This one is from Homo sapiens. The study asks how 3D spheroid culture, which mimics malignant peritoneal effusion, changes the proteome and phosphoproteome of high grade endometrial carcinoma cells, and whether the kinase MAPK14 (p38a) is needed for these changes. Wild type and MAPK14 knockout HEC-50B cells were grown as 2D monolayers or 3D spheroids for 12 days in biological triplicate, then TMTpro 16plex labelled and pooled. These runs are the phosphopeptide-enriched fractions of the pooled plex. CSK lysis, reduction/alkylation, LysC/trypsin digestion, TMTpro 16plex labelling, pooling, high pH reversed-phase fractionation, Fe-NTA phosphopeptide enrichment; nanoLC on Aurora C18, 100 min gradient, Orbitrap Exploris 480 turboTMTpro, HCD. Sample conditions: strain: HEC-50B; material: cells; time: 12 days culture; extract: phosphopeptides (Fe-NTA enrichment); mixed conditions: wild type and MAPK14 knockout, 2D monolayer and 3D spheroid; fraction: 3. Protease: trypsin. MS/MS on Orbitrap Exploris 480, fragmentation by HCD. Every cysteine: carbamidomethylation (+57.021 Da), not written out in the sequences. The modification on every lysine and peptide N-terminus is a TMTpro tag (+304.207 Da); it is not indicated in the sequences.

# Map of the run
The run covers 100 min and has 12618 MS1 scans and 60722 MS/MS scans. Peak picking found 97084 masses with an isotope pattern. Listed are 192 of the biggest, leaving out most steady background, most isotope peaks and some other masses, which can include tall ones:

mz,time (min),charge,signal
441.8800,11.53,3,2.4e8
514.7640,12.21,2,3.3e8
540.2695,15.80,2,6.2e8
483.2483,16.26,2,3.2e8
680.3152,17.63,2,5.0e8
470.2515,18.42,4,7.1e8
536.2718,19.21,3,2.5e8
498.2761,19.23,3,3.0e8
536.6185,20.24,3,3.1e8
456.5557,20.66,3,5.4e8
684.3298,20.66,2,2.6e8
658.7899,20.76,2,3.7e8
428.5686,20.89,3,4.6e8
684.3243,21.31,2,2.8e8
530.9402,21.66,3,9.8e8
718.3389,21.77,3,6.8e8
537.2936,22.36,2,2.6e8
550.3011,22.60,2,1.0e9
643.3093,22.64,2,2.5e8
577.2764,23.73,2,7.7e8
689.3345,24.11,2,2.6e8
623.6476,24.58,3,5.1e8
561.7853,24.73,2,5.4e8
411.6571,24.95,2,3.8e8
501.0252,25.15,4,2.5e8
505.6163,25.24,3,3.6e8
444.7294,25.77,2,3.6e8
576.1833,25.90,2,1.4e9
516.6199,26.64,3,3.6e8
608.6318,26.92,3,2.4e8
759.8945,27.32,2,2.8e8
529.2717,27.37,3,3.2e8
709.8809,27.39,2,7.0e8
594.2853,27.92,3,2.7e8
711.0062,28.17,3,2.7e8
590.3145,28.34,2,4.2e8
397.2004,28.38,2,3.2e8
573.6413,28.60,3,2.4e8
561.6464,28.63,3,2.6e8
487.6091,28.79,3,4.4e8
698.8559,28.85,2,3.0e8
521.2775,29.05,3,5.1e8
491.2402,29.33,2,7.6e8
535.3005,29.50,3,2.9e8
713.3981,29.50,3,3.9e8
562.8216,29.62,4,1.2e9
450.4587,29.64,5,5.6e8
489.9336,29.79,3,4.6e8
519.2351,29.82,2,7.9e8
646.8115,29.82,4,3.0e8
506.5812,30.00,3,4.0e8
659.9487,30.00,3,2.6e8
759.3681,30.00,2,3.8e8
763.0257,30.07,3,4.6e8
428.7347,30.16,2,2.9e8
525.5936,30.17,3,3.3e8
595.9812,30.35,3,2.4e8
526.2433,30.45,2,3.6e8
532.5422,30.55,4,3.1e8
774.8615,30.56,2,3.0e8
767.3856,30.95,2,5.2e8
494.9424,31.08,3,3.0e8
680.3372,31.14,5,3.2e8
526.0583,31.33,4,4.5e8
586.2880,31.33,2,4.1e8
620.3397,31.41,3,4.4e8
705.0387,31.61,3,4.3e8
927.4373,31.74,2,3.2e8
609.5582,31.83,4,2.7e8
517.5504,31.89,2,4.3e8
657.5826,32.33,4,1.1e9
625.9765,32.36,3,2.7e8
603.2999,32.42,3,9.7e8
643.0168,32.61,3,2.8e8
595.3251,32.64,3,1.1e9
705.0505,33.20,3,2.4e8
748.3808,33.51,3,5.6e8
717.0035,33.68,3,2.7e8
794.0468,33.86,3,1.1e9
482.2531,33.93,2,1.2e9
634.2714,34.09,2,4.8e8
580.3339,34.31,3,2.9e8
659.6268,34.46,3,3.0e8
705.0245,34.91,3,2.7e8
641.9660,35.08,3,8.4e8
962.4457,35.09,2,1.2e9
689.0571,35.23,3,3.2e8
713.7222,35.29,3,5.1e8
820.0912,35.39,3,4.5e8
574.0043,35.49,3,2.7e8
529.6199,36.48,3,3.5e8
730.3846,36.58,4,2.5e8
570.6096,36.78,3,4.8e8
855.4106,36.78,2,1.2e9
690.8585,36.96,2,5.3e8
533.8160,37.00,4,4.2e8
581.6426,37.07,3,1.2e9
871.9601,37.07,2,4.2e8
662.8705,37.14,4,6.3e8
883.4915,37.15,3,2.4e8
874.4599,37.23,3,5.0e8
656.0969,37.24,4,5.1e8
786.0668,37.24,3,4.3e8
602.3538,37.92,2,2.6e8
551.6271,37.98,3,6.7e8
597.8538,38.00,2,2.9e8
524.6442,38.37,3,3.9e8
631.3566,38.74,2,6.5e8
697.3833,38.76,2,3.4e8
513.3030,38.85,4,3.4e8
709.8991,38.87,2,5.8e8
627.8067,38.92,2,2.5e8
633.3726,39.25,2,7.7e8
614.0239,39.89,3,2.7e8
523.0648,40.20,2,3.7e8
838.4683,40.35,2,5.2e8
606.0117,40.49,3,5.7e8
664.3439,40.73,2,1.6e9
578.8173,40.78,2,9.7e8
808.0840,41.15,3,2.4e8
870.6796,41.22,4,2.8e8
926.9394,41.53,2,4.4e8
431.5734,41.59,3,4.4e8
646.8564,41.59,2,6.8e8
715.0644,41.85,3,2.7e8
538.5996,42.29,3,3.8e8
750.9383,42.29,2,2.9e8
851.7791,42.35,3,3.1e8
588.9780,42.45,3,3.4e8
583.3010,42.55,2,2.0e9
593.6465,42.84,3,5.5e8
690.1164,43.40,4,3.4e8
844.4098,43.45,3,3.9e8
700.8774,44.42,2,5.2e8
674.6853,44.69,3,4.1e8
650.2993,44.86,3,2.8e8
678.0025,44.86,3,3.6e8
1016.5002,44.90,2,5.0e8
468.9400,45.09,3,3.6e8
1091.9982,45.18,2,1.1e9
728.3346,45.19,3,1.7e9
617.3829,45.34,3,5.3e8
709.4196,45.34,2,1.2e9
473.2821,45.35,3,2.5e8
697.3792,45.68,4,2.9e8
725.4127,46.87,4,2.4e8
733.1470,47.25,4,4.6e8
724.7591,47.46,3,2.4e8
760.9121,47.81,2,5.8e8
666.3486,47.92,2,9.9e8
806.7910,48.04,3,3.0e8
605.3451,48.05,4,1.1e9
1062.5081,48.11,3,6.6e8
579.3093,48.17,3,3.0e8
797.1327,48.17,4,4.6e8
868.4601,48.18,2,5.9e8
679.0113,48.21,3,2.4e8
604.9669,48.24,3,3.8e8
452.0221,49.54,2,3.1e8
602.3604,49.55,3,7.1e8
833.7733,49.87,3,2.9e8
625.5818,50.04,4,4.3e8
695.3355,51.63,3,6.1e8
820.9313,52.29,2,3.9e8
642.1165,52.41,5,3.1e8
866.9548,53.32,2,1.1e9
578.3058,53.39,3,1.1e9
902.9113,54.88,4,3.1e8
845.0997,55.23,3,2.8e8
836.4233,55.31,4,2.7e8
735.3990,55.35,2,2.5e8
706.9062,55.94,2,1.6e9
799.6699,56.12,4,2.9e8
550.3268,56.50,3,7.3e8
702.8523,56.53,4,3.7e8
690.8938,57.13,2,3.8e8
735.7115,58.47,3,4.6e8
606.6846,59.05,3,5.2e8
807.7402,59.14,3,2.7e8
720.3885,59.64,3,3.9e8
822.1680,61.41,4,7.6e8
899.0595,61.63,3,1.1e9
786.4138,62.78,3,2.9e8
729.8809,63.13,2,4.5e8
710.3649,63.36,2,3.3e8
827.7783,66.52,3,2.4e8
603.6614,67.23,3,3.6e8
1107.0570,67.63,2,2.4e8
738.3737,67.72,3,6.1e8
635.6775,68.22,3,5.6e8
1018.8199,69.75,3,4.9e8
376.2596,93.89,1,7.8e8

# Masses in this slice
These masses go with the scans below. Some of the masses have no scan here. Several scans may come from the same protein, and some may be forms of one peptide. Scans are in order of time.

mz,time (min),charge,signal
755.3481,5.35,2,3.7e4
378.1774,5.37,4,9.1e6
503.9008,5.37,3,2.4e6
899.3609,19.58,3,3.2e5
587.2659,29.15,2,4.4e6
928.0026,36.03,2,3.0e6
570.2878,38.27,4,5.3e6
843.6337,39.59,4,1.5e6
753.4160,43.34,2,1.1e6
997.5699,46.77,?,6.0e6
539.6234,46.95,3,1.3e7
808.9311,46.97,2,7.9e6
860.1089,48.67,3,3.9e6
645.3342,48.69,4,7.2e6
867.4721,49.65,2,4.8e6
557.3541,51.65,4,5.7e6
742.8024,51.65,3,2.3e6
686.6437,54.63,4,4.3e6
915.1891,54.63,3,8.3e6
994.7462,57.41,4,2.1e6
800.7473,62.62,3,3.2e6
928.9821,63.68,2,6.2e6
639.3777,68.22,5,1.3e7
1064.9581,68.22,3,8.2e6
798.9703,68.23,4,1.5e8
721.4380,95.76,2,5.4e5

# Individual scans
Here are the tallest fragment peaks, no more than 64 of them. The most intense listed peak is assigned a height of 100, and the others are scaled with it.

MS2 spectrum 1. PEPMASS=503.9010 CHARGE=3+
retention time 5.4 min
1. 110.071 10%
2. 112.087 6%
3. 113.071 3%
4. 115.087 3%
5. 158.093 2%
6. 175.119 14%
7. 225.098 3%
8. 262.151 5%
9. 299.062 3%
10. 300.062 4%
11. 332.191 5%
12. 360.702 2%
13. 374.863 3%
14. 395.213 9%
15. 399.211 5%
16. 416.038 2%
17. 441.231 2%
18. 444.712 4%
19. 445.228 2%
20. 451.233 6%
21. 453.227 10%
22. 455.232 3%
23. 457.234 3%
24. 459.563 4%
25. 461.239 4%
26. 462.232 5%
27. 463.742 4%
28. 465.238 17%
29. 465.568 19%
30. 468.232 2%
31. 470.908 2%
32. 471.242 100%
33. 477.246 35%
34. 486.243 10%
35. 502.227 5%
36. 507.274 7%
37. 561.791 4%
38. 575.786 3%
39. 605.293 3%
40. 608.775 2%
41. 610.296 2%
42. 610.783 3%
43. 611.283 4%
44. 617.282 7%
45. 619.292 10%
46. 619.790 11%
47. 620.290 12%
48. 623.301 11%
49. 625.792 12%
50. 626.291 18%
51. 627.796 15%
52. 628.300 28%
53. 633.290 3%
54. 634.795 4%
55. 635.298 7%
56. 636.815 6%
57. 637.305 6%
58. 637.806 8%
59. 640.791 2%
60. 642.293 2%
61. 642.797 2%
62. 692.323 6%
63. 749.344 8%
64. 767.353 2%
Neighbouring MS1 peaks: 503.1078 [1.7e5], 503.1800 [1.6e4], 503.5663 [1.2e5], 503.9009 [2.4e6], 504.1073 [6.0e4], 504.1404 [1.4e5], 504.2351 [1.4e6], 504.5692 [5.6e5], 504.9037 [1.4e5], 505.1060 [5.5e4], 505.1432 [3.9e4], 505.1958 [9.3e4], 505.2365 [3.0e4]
Identified fragments: 110.071 imm. H | 112.087 imm. R-17 | 158.093 y1-17 | 175.119 y1 | 225.098 internal HS | 262.151 y2 | 332.191 b3(2+) | 360.702 b4(2+) | 395.213 b5-98(2+) | 399.211 y3 | 453.227 y8-98(2+) | 463.742 b6-98(2+) | 468.232 y4-18 | 471.242 parent-98(3+) | 486.243 y4 | 507.274 b2 | 575.786 b8-98(2+) | 605.293 y5-18 | 623.301 y5 | 692.323 y6-98 | 749.344 y7-98
Possible peptides:
1. SDRGS[+79.9663]HSHSR	0.99
Protein: Serine/arginine-rich splicing factor 6 (SRSF6, Q13247)

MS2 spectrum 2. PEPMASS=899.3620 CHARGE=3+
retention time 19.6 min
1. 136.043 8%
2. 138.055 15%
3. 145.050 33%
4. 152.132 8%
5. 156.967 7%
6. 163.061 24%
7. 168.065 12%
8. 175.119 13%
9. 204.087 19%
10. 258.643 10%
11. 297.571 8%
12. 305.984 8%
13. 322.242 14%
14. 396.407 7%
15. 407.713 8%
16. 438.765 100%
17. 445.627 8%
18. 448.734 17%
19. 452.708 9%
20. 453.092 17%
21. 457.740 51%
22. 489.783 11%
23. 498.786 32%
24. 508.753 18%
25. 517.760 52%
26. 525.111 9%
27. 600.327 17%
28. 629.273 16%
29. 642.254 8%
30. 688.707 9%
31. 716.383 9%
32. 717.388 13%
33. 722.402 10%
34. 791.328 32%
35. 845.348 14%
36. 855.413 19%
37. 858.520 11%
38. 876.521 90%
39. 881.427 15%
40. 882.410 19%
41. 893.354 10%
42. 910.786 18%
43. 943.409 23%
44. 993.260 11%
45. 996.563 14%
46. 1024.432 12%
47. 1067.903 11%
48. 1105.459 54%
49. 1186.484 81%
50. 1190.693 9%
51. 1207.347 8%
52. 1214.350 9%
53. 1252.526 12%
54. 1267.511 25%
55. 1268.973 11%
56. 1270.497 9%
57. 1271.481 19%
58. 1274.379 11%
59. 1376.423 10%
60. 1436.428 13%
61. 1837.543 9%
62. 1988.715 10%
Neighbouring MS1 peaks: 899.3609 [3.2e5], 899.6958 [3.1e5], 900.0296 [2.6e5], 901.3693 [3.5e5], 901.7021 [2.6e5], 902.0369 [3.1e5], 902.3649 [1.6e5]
Identified fragments: none
Possible peptides: no reliable match

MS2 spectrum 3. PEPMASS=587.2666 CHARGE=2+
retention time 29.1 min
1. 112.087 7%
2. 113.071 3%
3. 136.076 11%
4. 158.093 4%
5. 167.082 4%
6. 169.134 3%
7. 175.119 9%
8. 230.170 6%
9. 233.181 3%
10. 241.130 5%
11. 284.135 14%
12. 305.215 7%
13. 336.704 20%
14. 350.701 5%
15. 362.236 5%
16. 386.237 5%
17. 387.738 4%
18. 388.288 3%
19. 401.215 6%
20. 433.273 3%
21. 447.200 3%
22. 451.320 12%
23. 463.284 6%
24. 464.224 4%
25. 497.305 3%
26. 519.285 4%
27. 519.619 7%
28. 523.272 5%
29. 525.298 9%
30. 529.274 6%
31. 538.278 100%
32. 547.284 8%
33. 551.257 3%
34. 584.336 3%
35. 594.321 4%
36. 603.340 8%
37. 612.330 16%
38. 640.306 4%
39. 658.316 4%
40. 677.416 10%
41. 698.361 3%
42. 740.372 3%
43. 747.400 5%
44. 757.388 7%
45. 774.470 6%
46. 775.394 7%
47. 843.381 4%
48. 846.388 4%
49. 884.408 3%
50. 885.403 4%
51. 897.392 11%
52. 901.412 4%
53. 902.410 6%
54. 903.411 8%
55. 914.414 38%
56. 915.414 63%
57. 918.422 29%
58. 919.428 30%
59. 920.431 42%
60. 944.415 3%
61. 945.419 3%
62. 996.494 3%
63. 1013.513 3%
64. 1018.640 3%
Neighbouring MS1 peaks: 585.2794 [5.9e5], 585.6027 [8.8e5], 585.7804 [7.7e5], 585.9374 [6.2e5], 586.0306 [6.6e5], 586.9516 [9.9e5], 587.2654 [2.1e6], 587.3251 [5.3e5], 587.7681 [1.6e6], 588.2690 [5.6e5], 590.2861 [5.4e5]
Identified fragments: 112.087 imm. R-17 | 136.076 imm. Y | 158.093 y1-17 | 175.119 y1 | 305.215 tag ion | 362.236 b1 | 464.224 y4-98 | 497.305 a2 | 525.298 b2 | 538.278 parent-98(2+) | 551.257 y5-98 | 584.336 a3 | 594.321 b3-18 | 612.330 b3 | 747.400 a4 | 757.388 b4-18 | 775.394 b4
Possible peptides:
1. GYSYGS[+79.9663]R	0.70
2. none of these	0.30
Protein: Serine/arginine-rich splicing factor 6 (SRSF6, Q13247), if the peptide is right

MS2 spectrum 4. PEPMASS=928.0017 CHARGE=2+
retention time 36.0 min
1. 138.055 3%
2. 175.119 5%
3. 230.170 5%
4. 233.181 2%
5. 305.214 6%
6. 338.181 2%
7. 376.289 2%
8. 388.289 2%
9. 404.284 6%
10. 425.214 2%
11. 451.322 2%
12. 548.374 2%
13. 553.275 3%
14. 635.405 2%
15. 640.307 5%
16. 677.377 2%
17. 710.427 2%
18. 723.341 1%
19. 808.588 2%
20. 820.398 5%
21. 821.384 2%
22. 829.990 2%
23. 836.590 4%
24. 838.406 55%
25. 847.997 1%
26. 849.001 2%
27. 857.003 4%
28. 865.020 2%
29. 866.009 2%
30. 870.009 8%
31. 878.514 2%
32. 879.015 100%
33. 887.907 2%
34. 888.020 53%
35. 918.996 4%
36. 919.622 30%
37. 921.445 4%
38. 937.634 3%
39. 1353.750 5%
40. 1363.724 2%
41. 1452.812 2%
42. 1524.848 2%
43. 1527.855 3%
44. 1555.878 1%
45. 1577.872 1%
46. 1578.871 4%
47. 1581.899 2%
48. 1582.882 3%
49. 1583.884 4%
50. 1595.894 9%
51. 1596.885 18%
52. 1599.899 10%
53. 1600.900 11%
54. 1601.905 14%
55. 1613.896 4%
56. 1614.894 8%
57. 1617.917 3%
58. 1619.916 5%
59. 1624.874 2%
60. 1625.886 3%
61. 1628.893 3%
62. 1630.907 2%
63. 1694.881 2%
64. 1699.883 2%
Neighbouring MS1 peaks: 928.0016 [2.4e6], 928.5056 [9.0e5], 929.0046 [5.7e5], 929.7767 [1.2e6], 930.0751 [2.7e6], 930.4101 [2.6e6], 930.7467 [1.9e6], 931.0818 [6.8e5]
Identified fragments: 175.119 y1 | 305.214 tag ion | 338.181 y2 | 376.289 a1 | 404.284 b1 | 425.214 y3 | 553.275 y4 | 640.307 y5 | 677.377 y9-98(2+) | 710.427 b8-98(2+) | 723.341 y6-18 | 808.588 a2 | 820.398 y7-18 | 821.384 y7-17 | 836.590 b2 | 838.406 y7 | 879.015 parent-98(2+) | 918.996 parent-18(2+) | 919.622 b3-98 | 921.445 y8-98 | 1353.750 y9-98
Possible peptides:
1. VKT[+79.9663]PTSQSYR	0.75
2. VKTPT[+79.9663]SQSYR	0.20
The peaks do not settle the modification site.
Protein: Zinc finger protein 281 (ZNF281, Q9Y2X9)

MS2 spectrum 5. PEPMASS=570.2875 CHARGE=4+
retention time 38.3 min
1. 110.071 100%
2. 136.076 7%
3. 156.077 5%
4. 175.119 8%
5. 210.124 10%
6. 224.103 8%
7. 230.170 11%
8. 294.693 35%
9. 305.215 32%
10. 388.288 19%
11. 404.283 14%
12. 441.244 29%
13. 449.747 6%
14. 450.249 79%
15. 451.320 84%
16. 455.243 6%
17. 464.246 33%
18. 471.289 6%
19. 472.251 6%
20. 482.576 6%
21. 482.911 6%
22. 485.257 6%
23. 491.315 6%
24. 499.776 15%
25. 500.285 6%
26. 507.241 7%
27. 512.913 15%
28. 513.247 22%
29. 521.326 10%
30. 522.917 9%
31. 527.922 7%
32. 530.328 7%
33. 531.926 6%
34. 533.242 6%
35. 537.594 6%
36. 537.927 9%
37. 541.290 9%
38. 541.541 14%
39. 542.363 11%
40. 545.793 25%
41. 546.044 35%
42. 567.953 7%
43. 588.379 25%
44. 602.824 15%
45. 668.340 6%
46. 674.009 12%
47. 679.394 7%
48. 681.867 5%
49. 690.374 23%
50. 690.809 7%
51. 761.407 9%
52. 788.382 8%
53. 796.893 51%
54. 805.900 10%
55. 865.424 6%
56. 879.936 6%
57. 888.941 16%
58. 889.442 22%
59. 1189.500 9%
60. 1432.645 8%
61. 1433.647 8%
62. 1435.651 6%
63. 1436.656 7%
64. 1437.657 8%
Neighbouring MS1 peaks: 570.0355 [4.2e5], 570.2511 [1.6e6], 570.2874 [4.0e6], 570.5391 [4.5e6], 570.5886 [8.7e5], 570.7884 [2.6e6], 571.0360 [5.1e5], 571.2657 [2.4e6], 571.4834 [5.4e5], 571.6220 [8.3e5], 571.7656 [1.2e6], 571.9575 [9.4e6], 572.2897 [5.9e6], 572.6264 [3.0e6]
Identified fragments: 110.071 imm. H | 136.076 imm. Y | 294.693 y2(2+) | 305.215 tag ion | 404.283 b1 | 451.320 y1 | 491.315 b2 | 545.793 parent-98(4+) | 546.044 parent-98(4+) iso1 | 588.379 y2 | 602.824 b8-98(2+) | 679.394 b4 | 796.893 b11-98(2+) | 865.424 b12-98(2+) | 888.941 y12-98(2+) | 889.442 y12-98(2+) iso1
Possible peptides:
1. VSTSYRHS[+79.9663]WSDHK	0.90
Protein: Membrane-associated guanylate kinase, WW and PDZ domain-containing protein 3 (MAGI3, Q5TCQ9)

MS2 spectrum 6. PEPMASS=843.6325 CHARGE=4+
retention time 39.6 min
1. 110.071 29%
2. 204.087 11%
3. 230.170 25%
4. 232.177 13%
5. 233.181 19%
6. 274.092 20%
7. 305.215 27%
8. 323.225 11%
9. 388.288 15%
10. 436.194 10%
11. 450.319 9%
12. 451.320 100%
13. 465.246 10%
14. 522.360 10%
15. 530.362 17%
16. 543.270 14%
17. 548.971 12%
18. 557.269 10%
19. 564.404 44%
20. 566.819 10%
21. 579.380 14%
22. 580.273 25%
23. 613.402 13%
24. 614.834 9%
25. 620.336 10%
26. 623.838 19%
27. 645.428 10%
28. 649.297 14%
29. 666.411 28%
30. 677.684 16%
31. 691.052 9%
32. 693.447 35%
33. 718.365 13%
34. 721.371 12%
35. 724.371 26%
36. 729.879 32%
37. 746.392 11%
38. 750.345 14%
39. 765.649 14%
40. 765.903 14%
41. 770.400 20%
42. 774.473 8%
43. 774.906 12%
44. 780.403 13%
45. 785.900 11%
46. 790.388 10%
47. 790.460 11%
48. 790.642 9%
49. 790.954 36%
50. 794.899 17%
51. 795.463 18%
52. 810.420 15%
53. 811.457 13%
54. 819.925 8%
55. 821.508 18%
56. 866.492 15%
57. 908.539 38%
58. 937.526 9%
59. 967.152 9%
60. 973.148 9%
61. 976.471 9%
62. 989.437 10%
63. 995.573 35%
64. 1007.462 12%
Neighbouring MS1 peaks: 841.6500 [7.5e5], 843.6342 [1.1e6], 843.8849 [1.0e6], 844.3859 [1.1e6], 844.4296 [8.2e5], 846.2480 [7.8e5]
Identified fragments: 110.071 imm. H | 305.215 tag ion | 451.320 y1 | 465.246 b1 | 530.362 internal PK | 564.404 y2 | 566.819 y7(2+) | 580.273 b2 | 614.834 y9-18(2+) | 623.838 y9(2+) | 649.297 b3-98 | 693.447 y3 | 721.371 y11-17(2+) | 729.879 y11(2+) | 750.345 b4-98 | 780.403 y12(2+) | 821.508 y4 | 908.539 y5 | 995.573 y6
Possible peptides:
1. CDS[+79.9663]TSS[+79.9663]T[+79.9663]PKTPDGGHSSQEIK	0.30
2. CDS[+79.9663]TS[+79.9663]ST[+79.9663]PKTPDGGHSSQEIK	0.25
3. CDS[+79.9663]TS[+79.9663]S[+79.9663]TPKTPDGGHSSQEIK	0.10
4. CDS[+79.9663]TSST[+79.9663]PKT[+79.9663]PDGGHSSQEIK	0.05
5. none of these	0.30
The peaks do not settle the modification site.
Protein: Rap1 GTPase-activating protein 2 (RAP1GAP2, Q684P5), if the peptide is right

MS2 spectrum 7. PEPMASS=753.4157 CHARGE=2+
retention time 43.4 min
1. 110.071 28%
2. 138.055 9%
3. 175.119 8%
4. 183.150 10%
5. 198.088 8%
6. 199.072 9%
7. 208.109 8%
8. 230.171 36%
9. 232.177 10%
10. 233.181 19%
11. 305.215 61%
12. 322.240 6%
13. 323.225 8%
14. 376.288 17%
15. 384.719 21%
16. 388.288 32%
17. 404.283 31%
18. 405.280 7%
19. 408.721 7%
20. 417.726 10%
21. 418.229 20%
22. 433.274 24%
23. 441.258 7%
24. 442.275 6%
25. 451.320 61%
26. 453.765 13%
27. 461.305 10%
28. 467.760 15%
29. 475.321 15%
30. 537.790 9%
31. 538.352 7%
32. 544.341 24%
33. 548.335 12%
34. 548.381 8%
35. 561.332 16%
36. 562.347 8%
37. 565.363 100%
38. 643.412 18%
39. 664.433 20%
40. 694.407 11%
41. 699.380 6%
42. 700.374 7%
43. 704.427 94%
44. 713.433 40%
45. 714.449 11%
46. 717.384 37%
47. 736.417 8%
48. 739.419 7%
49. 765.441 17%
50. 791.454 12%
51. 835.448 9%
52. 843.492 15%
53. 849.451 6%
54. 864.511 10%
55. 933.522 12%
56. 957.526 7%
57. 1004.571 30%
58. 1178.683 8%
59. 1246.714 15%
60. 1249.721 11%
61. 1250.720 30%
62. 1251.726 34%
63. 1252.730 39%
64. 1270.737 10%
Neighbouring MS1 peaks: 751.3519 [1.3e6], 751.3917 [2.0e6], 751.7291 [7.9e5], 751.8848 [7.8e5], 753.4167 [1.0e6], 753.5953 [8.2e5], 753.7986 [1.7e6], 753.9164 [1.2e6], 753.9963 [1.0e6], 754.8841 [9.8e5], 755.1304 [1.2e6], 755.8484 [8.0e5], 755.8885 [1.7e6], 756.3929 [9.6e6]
Identified fragments: 305.215 tag ion | 376.288 a1 | 404.283 b1 | 451.320 y1 | 475.321 b2 | 544.341 b3-98 | 548.335 y2-17 | 565.363 y2 | 643.412 b4-98 | 694.407 y3 | 704.427 parent-98(2+) | 714.449 b5-98 | 765.441 y4 | 843.492 b6-98 | 864.511 y5 | 957.526 b7-98 | 1004.571 y7-98
Possible peptides:
1. VAS[+79.9663]VAENK	0.98
Protein: Nuclear pore complex protein Nup93 (NUP93, Q8N1F7)

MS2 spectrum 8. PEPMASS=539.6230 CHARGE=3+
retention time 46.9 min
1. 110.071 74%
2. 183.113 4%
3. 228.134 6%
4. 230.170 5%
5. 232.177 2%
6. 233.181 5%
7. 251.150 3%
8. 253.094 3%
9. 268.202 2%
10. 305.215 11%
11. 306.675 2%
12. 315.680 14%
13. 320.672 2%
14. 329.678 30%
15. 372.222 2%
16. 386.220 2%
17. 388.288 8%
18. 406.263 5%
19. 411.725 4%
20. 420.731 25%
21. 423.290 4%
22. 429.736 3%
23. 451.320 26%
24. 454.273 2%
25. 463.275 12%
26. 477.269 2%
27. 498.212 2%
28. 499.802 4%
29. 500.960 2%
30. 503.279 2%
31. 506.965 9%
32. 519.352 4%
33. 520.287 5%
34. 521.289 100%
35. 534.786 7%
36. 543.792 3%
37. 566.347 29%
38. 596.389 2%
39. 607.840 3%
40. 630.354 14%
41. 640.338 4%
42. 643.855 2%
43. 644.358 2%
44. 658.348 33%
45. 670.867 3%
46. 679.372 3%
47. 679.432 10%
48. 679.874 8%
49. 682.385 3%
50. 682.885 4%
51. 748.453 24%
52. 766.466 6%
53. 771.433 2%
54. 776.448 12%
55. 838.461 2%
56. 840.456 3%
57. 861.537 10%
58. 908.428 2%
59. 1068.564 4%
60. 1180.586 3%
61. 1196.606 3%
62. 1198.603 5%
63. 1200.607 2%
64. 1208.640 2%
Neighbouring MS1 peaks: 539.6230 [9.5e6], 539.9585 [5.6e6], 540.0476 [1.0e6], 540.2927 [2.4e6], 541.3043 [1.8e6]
Identified fragments: 110.071 imm. H | 251.150 internal HL | 253.094 internal DH | 305.215 tag ion | 320.672 b3-18(2+) | 329.678 b3(2+) | 386.220 b4(2+) | 406.263 b1 | 420.731 b5-98(2+) | 451.320 y1 | 477.269 b6-98(2+) | 499.802 y6-98(2+) | 503.279 b2-18 | 506.965 parent-98(3+) | 521.289 b2 | 534.786 b7-98(2+) | 566.347 y2 | 630.354 a3 | 640.338 b3-18 | 658.348 b3 | 679.432 y3 | 748.453 y4-98 | 771.433 b4 | 840.456 b5-98 | 861.537 y5-98 | 1068.564 b7-98
Possible peptides:
1. TDHLS[+79.9663]LDK	0.99
Protein: Arf-GAP with SH3 domain, ANK repeat and PH domain-containing protein 1 (ASAP1, Q9ULH1)

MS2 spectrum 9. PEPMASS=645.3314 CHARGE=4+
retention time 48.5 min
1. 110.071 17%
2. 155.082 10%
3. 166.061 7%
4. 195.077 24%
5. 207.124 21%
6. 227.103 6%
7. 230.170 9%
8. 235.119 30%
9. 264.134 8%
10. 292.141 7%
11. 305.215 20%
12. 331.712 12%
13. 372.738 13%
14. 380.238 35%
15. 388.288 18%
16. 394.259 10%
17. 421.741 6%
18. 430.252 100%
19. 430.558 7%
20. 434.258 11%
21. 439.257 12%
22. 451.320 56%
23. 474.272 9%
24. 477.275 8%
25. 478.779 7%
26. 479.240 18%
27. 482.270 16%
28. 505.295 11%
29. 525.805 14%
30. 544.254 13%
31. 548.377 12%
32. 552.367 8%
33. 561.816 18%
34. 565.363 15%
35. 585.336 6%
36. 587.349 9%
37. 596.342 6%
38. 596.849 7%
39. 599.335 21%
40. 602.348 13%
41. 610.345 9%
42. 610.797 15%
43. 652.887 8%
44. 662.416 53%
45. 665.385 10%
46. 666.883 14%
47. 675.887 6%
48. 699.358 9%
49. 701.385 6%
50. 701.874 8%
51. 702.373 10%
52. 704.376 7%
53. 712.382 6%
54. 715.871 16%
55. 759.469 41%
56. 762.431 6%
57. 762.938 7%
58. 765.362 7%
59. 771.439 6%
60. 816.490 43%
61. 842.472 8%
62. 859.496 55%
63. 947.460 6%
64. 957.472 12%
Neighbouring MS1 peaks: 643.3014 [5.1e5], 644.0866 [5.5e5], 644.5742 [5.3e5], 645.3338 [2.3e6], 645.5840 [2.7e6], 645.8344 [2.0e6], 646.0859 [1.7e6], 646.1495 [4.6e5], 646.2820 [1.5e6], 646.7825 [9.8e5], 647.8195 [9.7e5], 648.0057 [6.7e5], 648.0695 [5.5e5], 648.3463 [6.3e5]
Identified fragments: 110.071 imm. H | 155.082 internal GP | 207.124 internal PH-28 | 235.119 internal PH | 292.141 internal PHG | 305.215 tag ion | 331.712 y3(2+) | 372.738 b4-98(2+) | 380.238 y4(2+) | 430.252 b5-98(2+) | 451.320 y1 | 477.275 y6(2+) | 478.779 b6-98(2+) | 479.240 b5(2+) | 525.805 y7(2+) | 565.363 y2 | 662.416 y3 | 665.385 y10-98(2+) | 715.871 b10-98(2+) | 759.469 y4 | 762.431 y12-98(2+) | 762.938 y12-98(2+) iso1 | 816.490 y5 | 859.496 b5-98 | 957.472 b5
Possible peptides:
1. RTLS[+79.9663]DPPS[+79.9663]PLPHGPPNK	0.85
2. RT[+79.9663]LSDPPS[+79.9663]PLPHGPPNK	0.15
The peaks do not settle the modification site.
Protein: Arf-GAP with SH3 domain, ANK repeat and PH domain-containing protein 1 (ASAP1, Q9ULH1)

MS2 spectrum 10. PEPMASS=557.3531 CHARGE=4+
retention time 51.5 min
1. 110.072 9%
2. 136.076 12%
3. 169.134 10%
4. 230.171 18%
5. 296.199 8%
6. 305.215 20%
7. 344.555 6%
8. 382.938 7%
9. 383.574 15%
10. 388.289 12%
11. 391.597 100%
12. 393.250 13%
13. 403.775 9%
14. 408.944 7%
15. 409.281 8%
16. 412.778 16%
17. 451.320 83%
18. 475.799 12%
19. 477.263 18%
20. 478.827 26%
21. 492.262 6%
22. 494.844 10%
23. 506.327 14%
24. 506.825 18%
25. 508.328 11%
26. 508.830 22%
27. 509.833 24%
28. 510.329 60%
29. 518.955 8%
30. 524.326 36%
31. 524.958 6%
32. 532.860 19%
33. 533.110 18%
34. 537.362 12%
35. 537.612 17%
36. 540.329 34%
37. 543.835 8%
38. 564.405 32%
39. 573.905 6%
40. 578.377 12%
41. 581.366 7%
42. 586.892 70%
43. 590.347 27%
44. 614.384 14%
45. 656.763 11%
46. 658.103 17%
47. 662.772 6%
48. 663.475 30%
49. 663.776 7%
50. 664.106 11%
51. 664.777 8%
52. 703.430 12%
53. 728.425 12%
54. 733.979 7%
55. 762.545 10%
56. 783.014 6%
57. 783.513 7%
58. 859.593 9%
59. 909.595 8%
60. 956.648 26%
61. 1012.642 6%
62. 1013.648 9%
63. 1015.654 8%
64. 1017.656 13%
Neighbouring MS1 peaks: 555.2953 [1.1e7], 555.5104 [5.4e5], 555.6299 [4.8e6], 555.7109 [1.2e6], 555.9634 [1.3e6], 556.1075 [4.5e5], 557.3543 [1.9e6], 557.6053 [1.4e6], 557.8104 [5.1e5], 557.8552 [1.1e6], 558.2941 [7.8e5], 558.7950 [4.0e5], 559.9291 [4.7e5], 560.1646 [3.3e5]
Identified fragments: 296.199 internal PVV | 305.215 tag ion | 393.250 y8(4+) | 409.281 internal PVVI | 451.320 y1 | 478.827 y6(2+) | 532.860 parent-98(4+) | 533.110 parent-98(4+) iso1 | 564.405 y2 | 586.892 b5-98(2+) | 663.475 y3 | 762.545 y4 | 783.014 b9-98(2+) | 783.513 b9-98(2+) iso1 | 859.593 y5 | 956.648 y6
Possible peptides:
1. VRPKT[+79.9663]PPVVIK	0.99
Protein: Synapse-associated protein 1 (SYAP1, Q96A49)

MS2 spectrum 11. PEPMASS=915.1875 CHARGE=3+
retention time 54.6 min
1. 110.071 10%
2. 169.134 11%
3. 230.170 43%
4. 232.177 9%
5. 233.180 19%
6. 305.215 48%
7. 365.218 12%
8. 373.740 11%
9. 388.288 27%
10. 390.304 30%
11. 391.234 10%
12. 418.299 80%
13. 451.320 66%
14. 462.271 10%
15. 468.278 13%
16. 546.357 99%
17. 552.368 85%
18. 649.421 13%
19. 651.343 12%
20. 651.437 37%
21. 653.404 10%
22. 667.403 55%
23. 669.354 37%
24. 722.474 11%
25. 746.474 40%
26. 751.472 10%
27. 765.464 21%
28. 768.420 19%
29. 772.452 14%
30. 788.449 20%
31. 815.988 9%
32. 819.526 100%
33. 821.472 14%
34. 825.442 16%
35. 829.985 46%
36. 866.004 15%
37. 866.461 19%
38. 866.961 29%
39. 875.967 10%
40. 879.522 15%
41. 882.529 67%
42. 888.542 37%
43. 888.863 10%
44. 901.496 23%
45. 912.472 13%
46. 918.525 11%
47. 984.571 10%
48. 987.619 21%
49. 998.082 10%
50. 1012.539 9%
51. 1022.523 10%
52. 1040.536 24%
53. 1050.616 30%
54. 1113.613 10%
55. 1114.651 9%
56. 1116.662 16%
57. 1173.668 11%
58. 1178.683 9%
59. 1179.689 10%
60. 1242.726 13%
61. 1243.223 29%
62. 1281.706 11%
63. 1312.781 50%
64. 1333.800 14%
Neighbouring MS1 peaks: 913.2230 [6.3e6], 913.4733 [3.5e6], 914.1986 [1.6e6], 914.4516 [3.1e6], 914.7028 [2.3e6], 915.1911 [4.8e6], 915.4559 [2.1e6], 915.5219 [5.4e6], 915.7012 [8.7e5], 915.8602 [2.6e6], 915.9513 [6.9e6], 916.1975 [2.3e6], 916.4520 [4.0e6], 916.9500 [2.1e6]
Identified fragments: 305.215 tag ion | 390.304 a1 | 418.299 b1 | 451.320 y1 | 546.357 b2 | 552.368 y2 | 651.437 y3 | 667.403 b6(2+) | 722.474 y4 | 765.464 b8(2+) | 772.452 b4 | 788.449 internal PEEK | 819.526 y5 | 821.472 b9-17(2+) | 829.985 b9(2+) | 879.522 b10(2+) | 882.529 parent-98(3+) | 888.542 y6-98 | 901.496 b5 | 984.571 internal PEEKPV | 987.619 y7-98 | 998.082 b13-98(2+) | 1050.616 y14-98(2+) | 1114.651 y15-98(2+) | 1116.662 y8-98 | 1312.781 y10-98 | 1333.800 b6
Possible peptides:
1. IQPEEKPVEVS[+79.9663]PAVTK	0.99
Protein: Spartin (SPART, Q8N0X7)

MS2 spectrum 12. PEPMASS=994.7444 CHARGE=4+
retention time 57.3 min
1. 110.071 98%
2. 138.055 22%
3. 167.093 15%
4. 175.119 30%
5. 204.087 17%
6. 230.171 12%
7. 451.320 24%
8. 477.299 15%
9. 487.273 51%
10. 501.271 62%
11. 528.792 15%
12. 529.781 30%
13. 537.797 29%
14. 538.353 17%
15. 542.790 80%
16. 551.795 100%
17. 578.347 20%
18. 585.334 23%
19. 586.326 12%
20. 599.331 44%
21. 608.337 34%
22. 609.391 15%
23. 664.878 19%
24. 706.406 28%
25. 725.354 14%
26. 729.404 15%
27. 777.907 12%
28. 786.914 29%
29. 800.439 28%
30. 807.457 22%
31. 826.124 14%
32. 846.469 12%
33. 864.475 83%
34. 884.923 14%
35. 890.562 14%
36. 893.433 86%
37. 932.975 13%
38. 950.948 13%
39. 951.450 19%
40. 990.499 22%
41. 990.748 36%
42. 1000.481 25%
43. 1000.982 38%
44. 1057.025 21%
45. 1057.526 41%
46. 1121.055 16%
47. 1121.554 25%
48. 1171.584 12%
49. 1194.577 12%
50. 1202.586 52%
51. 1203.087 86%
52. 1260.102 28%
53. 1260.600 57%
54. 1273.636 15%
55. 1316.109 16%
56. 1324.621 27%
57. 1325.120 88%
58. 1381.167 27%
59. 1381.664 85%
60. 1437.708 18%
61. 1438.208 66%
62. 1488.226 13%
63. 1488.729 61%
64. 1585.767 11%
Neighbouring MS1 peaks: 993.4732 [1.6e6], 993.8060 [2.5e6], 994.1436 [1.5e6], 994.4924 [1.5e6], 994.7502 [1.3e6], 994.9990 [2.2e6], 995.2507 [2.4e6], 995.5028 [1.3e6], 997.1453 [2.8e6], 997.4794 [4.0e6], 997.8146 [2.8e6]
Identified fragments: 110.071 imm. H | 175.119 y1 | 477.299 b2 | 501.271 b7(2+) | 542.790 b8-18(2+) | 551.795 b8(2+) | 578.347 b3 | 599.331 b9-18(2+) | 608.337 b9(2+) | 664.878 b10(2+) | 706.406 b4 | 729.404 b11(2+) | 777.907 b12-18(2+) | 786.914 b12(2+) | 800.439 y8 | 807.457 b5 | 846.469 b6-18 | 864.475 b6 | 884.923 y16-17(2+) | 893.433 y16(2+) | 950.948 y17(2+) | 951.450 y17(2+) iso1 | 990.499 parent-17(4+) | 990.748 parent-17(4+) iso1 | 1000.481 y18(2+) | 1000.982 y18(2+) iso1 | 1057.025 y19(2+) | 1057.526 y19(2+) iso1 | 1121.055 y20(2+) | 1121.554 y20(2+) iso1 | 1171.584 y11 | 1202.586 y21(2+) | 1203.087 y21(2+) iso1 | 1260.102 y22(2+) | 1260.600 y22(2+) iso1 | 1316.109 y23-17(2+) | 1324.621 y23(2+) | 1381.167 y24(2+) | 1381.664 y24(2+) iso1 | 1437.708 y25(2+) | 1488.226 y26(2+)
Possible peptides:
1. TATQTGHTLLEDYQIVDNSQRENQEGAANVNVR	0.90
Protein: Spartin (SPART, Q8N0X7)

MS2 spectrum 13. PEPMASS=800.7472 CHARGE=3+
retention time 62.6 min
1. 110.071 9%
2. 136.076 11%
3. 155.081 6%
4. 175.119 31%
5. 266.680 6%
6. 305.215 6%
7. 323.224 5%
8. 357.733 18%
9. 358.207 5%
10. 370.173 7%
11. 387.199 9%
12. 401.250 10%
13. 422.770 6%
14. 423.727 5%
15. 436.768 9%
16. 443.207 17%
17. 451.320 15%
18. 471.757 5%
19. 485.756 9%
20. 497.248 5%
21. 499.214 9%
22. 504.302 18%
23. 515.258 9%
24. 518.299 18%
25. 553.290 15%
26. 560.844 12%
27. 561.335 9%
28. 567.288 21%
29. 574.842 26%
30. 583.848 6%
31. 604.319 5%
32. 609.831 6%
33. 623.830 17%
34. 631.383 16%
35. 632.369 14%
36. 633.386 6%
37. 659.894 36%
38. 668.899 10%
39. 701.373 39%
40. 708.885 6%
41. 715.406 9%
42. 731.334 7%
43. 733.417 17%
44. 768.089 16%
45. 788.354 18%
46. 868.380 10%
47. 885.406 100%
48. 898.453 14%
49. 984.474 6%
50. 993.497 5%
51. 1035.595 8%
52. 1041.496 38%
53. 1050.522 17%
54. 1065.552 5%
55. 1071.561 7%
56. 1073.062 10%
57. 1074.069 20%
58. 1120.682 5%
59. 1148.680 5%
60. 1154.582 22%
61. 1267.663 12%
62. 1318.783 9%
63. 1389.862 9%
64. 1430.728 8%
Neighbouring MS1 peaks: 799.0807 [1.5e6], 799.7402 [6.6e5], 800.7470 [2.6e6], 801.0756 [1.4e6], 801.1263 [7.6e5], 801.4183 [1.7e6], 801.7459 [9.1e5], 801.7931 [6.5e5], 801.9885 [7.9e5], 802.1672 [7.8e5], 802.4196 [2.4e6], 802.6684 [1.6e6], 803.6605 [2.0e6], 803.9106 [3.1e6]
Identified fragments: 136.076 imm. Y | 155.081 internal PG | 175.119 y1 | 266.680 b2(2+) | 305.215 tag ion | 323.224 b3(2+) | 357.733 b4-98(2+) | 370.173 y3-17 | 387.199 y3 | 401.250 b5-98(2+) | 436.768 b6-98(2+) | 443.207 y8(2+) | 485.756 b6(2+) | 497.248 y4-18 | 499.214 internal PGSEQ | 515.258 y4 | 518.299 b7-98(2+) | 567.288 b7(2+) | 574.842 b8-98(2+) | 623.830 b8(2+) | 631.383 b9-98(2+) | 659.894 b10-98(2+) | 708.885 b10(2+) | 731.334 y6 | 768.089 parent-98(3+) | 788.354 y7 | 868.380 y8-17 | 885.406 y8 | 984.474 y9 | 1035.595 b7-98 | 1041.496 y10 | 1148.680 b8-98 | 1154.582 y11 | 1267.663 y12 | 1318.783 b10-98 | 1430.728 y13
Possible peptides:
1. ARLS[+79.9663]SAYLLGVPGSEQPDR	0.95
Protein: Arf-GAP with Rho-GAP domain, ANK repeat and PH domain-containing protein 1 (ARAP1, Q96P48)

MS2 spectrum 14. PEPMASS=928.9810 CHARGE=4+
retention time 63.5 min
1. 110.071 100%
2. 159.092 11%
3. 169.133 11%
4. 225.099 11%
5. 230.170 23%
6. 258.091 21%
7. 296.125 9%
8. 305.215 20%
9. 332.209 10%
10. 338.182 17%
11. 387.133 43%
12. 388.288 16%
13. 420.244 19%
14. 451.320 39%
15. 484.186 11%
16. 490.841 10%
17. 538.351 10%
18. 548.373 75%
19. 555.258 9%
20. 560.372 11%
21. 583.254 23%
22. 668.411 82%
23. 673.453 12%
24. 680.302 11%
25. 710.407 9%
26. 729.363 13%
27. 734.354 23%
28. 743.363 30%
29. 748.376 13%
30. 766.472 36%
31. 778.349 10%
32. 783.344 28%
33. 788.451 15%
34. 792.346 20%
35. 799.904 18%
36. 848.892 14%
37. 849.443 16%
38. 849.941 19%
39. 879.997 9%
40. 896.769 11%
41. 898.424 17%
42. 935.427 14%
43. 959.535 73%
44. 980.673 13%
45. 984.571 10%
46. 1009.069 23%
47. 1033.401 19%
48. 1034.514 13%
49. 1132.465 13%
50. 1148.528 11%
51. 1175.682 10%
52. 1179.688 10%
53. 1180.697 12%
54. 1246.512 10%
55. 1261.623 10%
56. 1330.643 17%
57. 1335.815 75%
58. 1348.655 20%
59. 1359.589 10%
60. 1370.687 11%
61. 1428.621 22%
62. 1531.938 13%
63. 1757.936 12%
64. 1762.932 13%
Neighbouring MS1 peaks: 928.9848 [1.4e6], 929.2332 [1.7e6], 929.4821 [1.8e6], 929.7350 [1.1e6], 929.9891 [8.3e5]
Identified fragments: 110.071 imm. H | 225.099 internal SH | 258.091 internal PC | 305.215 tag ion | 338.182 internal LSH | 387.133 internal PCE | 420.244 b1 | 451.320 y1 | 484.186 internal PCEP | 490.841 y3(2+) | 548.373 y2 | 583.254 internal PCEPV | 668.411 y6(2+) | 743.363 b11-98(2+) | 766.472 y8(2+) | 783.344 b11-18(2+) | 788.451 internal PEEK | 792.346 b11(2+) | 799.904 b12-98(2+) | 848.892 b12(2+) | 849.443 b13-98(2+) | 849.941 b13-98(2+) iso1 | 898.424 b13(2+) | 935.427 b6-98 | 959.535 y11(2+) | 980.673 y3 | 984.571 internal PVPEEK | 1009.069 y12(2+) | 1033.401 b6 | 1132.465 b7 | 1148.528 b8-98 | 1246.512 b8 | 1261.623 b9-98 | 1335.815 y6 | 1348.655 b10-98 | 1359.589 b9 | 1428.621 b10-18 | 1531.938 y8
Possible peptides:
1. DTS[+79.9663]SEEVNLSHIVPCEPVPEEKPK	0.45
2. DTSS[+79.9663]EEVNLSHIVPCEPVPEEKPK	0.30
3. DT[+79.9663]SSEEVNLSHIVPCEPVPEEKPK	0.20
The peaks do not settle the modification site.
Protein: Spartin (SPART, Q8N0X7)

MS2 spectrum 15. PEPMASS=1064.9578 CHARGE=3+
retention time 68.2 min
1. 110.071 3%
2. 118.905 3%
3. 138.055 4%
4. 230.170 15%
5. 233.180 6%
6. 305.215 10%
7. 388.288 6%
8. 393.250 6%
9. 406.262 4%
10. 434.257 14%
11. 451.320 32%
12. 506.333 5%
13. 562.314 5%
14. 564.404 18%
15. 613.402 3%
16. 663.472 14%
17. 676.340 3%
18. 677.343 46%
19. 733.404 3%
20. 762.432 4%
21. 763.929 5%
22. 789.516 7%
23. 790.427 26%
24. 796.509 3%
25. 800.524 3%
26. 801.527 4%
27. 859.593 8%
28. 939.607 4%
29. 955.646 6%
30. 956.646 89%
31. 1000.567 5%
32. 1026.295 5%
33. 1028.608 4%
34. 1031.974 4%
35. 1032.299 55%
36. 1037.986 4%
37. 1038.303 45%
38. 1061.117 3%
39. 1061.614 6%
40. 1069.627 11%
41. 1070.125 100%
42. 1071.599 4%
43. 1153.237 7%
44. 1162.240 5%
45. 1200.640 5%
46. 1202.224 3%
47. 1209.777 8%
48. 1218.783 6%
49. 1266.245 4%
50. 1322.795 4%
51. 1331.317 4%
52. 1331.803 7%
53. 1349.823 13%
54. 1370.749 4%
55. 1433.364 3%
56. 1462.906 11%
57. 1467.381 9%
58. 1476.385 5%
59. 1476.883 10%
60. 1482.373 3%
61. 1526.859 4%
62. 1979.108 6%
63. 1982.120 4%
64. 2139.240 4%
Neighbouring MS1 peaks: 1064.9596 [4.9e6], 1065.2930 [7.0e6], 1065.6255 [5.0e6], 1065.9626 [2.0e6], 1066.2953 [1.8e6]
Against scan 10, the neutral mass is about 966.47 Da heavier. Recurring here: that scan's y1, y2, y3, y5 and y6.
Identified fragments: 305.215 tag ion | 393.250 internal PPVV | 406.262 a1 | 434.257 b1 | 451.320 y1 | 506.333 internal PPVVI | 562.314 b2 | 564.404 y2 | 663.472 y3 | 677.343 b3 | 762.432 a4 | 763.929 b11(2+) | 790.427 b4 | 859.593 y5 | 956.646 y6 | 1000.567 b6 | 1028.608 b13(2+) | 1032.299 parent-98(3+) | 1070.125 b14-98(2+) | 1071.599 b7 | 1153.237 y16-98(2+) | 1200.640 b8 | 1202.224 y16(2+) | 1209.777 y17-98(2+) | 1266.245 b18-98(2+) | 1322.795 b19-98(2+) | 1331.317 y19-98(2+) | 1370.749 b10 | 1526.859 b11 | 2139.240 b14-98
Possible peptides:
1. EQDLPLAEAVRPKT[+79.9663]PPVVIK	0.99
Protein: Synapse-associated protein 1 (SYAP1, Q96A49)

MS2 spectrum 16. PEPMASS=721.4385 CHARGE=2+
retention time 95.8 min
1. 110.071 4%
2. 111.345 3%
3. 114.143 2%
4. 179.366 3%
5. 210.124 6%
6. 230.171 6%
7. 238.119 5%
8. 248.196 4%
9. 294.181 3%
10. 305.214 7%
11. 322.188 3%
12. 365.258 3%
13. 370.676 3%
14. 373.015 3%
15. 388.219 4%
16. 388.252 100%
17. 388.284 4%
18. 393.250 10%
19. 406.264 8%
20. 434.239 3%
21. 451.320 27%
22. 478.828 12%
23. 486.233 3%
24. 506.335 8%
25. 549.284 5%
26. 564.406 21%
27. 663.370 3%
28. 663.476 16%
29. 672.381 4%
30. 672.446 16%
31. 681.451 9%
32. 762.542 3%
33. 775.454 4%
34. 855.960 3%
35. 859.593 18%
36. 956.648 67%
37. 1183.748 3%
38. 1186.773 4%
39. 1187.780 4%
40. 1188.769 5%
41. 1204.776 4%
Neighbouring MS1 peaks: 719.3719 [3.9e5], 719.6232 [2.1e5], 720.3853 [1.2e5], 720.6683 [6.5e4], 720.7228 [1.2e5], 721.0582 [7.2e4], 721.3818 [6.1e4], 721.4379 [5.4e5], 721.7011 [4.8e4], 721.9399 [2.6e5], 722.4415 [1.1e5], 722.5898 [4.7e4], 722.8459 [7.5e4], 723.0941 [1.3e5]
Relative to scan 10, this peptide measures about 784.52 Da lighter. The peaks in common include that scan's y1, y2, y3, y4, y5, y6 and y6(2+).
Identified fragments: 294.181 internal PPV | 305.214 tag ion | 393.250 internal PPVV | 451.320 y1 | 478.828 y6(2+) | 486.233 b1 | 506.335 internal PPVVI | 564.406 y2 | 663.476 y3 | 672.446 parent-98(2+) | 762.542 y4 | 859.593 y5 | 956.648 y6
Possible peptides:
1. T[+79.9663]PPVVIK	0.99
Protein: Synapse-associated protein 1 (SYAP1, Q96A49)

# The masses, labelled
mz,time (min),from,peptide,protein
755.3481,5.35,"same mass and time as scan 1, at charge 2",SDRGS[+79.9663]HSHSR,SRSF6
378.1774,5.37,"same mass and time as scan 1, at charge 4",SDRGS[+79.9663]HSHSR,SRSF6
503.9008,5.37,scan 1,SDRGS[+79.9663]HSHSR,SRSF6
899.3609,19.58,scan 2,unknown,-
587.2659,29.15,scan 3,GYSYGS[+79.9663]R (uncertain),"SRSF6, if the peptide is right"
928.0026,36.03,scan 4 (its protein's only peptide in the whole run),VKT[+79.9663]PTSQSYR (site uncertain),ZNF281 (rests on one peptide)
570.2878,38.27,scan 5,VSTSYRHS[+79.9663]WSDHK,MAGI3
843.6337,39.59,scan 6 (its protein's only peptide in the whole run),CDS[+79.9663]TSS[+79.9663]T[+79.9663]PKTPDGGHSSQEIK (only a guess),"RAP1GAP2, if the peptide is right (rests on one peptide)"
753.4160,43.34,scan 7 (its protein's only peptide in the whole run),VAS[+79.9663]VAENK,NUP93 (rests on one peptide)
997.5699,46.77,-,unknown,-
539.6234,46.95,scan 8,TDHLS[+79.9663]LDK,ASAP1
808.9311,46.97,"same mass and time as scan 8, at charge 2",TDHLS[+79.9663]LDK,ASAP1
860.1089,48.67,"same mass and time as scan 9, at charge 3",RTLS[+79.9663]DPPS[+79.9663]PLPHGPPNK (site uncertain),ASAP1
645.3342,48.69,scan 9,RTLS[+79.9663]DPPS[+79.9663]PLPHGPPNK (site uncertain),ASAP1
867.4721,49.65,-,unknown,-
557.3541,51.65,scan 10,VRPKT[+79.9663]PPVVIK,SYAP1
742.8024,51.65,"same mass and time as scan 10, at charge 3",VRPKT[+79.9663]PPVVIK,SYAP1
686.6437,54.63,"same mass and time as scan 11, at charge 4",IQPEEKPVEVS[+79.9663]PAVTK,SPART
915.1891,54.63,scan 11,IQPEEKPVEVS[+79.9663]PAVTK,SPART
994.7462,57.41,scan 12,TATQTGHTLLEDYQIVDNSQRENQEGAANVNVR,SPART
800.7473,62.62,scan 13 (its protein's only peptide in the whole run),ARLS[+79.9663]SAYLLGVPGSEQPDR,ARAP1 (rests on one peptide)
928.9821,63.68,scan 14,DTS[+79.9663]SEEVNLSHIVPCEPVPEEKPK (site uncertain),SPART
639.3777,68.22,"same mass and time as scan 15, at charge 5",EQDLPLAEAVRPKT[+79.9663]PPVVIK,SYAP1
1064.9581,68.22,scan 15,EQDLPLAEAVRPKT[+79.9663]PPVVIK,SYAP1
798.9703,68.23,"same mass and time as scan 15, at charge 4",EQDLPLAEAVRPKT[+79.9663]PPVVIK,SYAP1
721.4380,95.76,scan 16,T[+79.9663]PPVVIK,SYAP1

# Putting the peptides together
- Scans 8 and 9: 2 peptides of Arf-GAP with SH3 domain, ANK repeat and PH domain-containing protein 1 (ASAP1, Q9ULH1). These scans cover residues 836-852 and 906-913 of its 1129 residues.
- Scans 10, 15 and 16: 3 peptides of Synapse-associated protein 1 (SYAP1, Q96A49). These scans cover residues 235-254 of its 352 residues.
- Scans 11, 12 and 14: 3 peptides of Spartin (SPART, Q8N0X7). These scans cover residues 391-414, 460-475 and 616-648 of its 666 residues.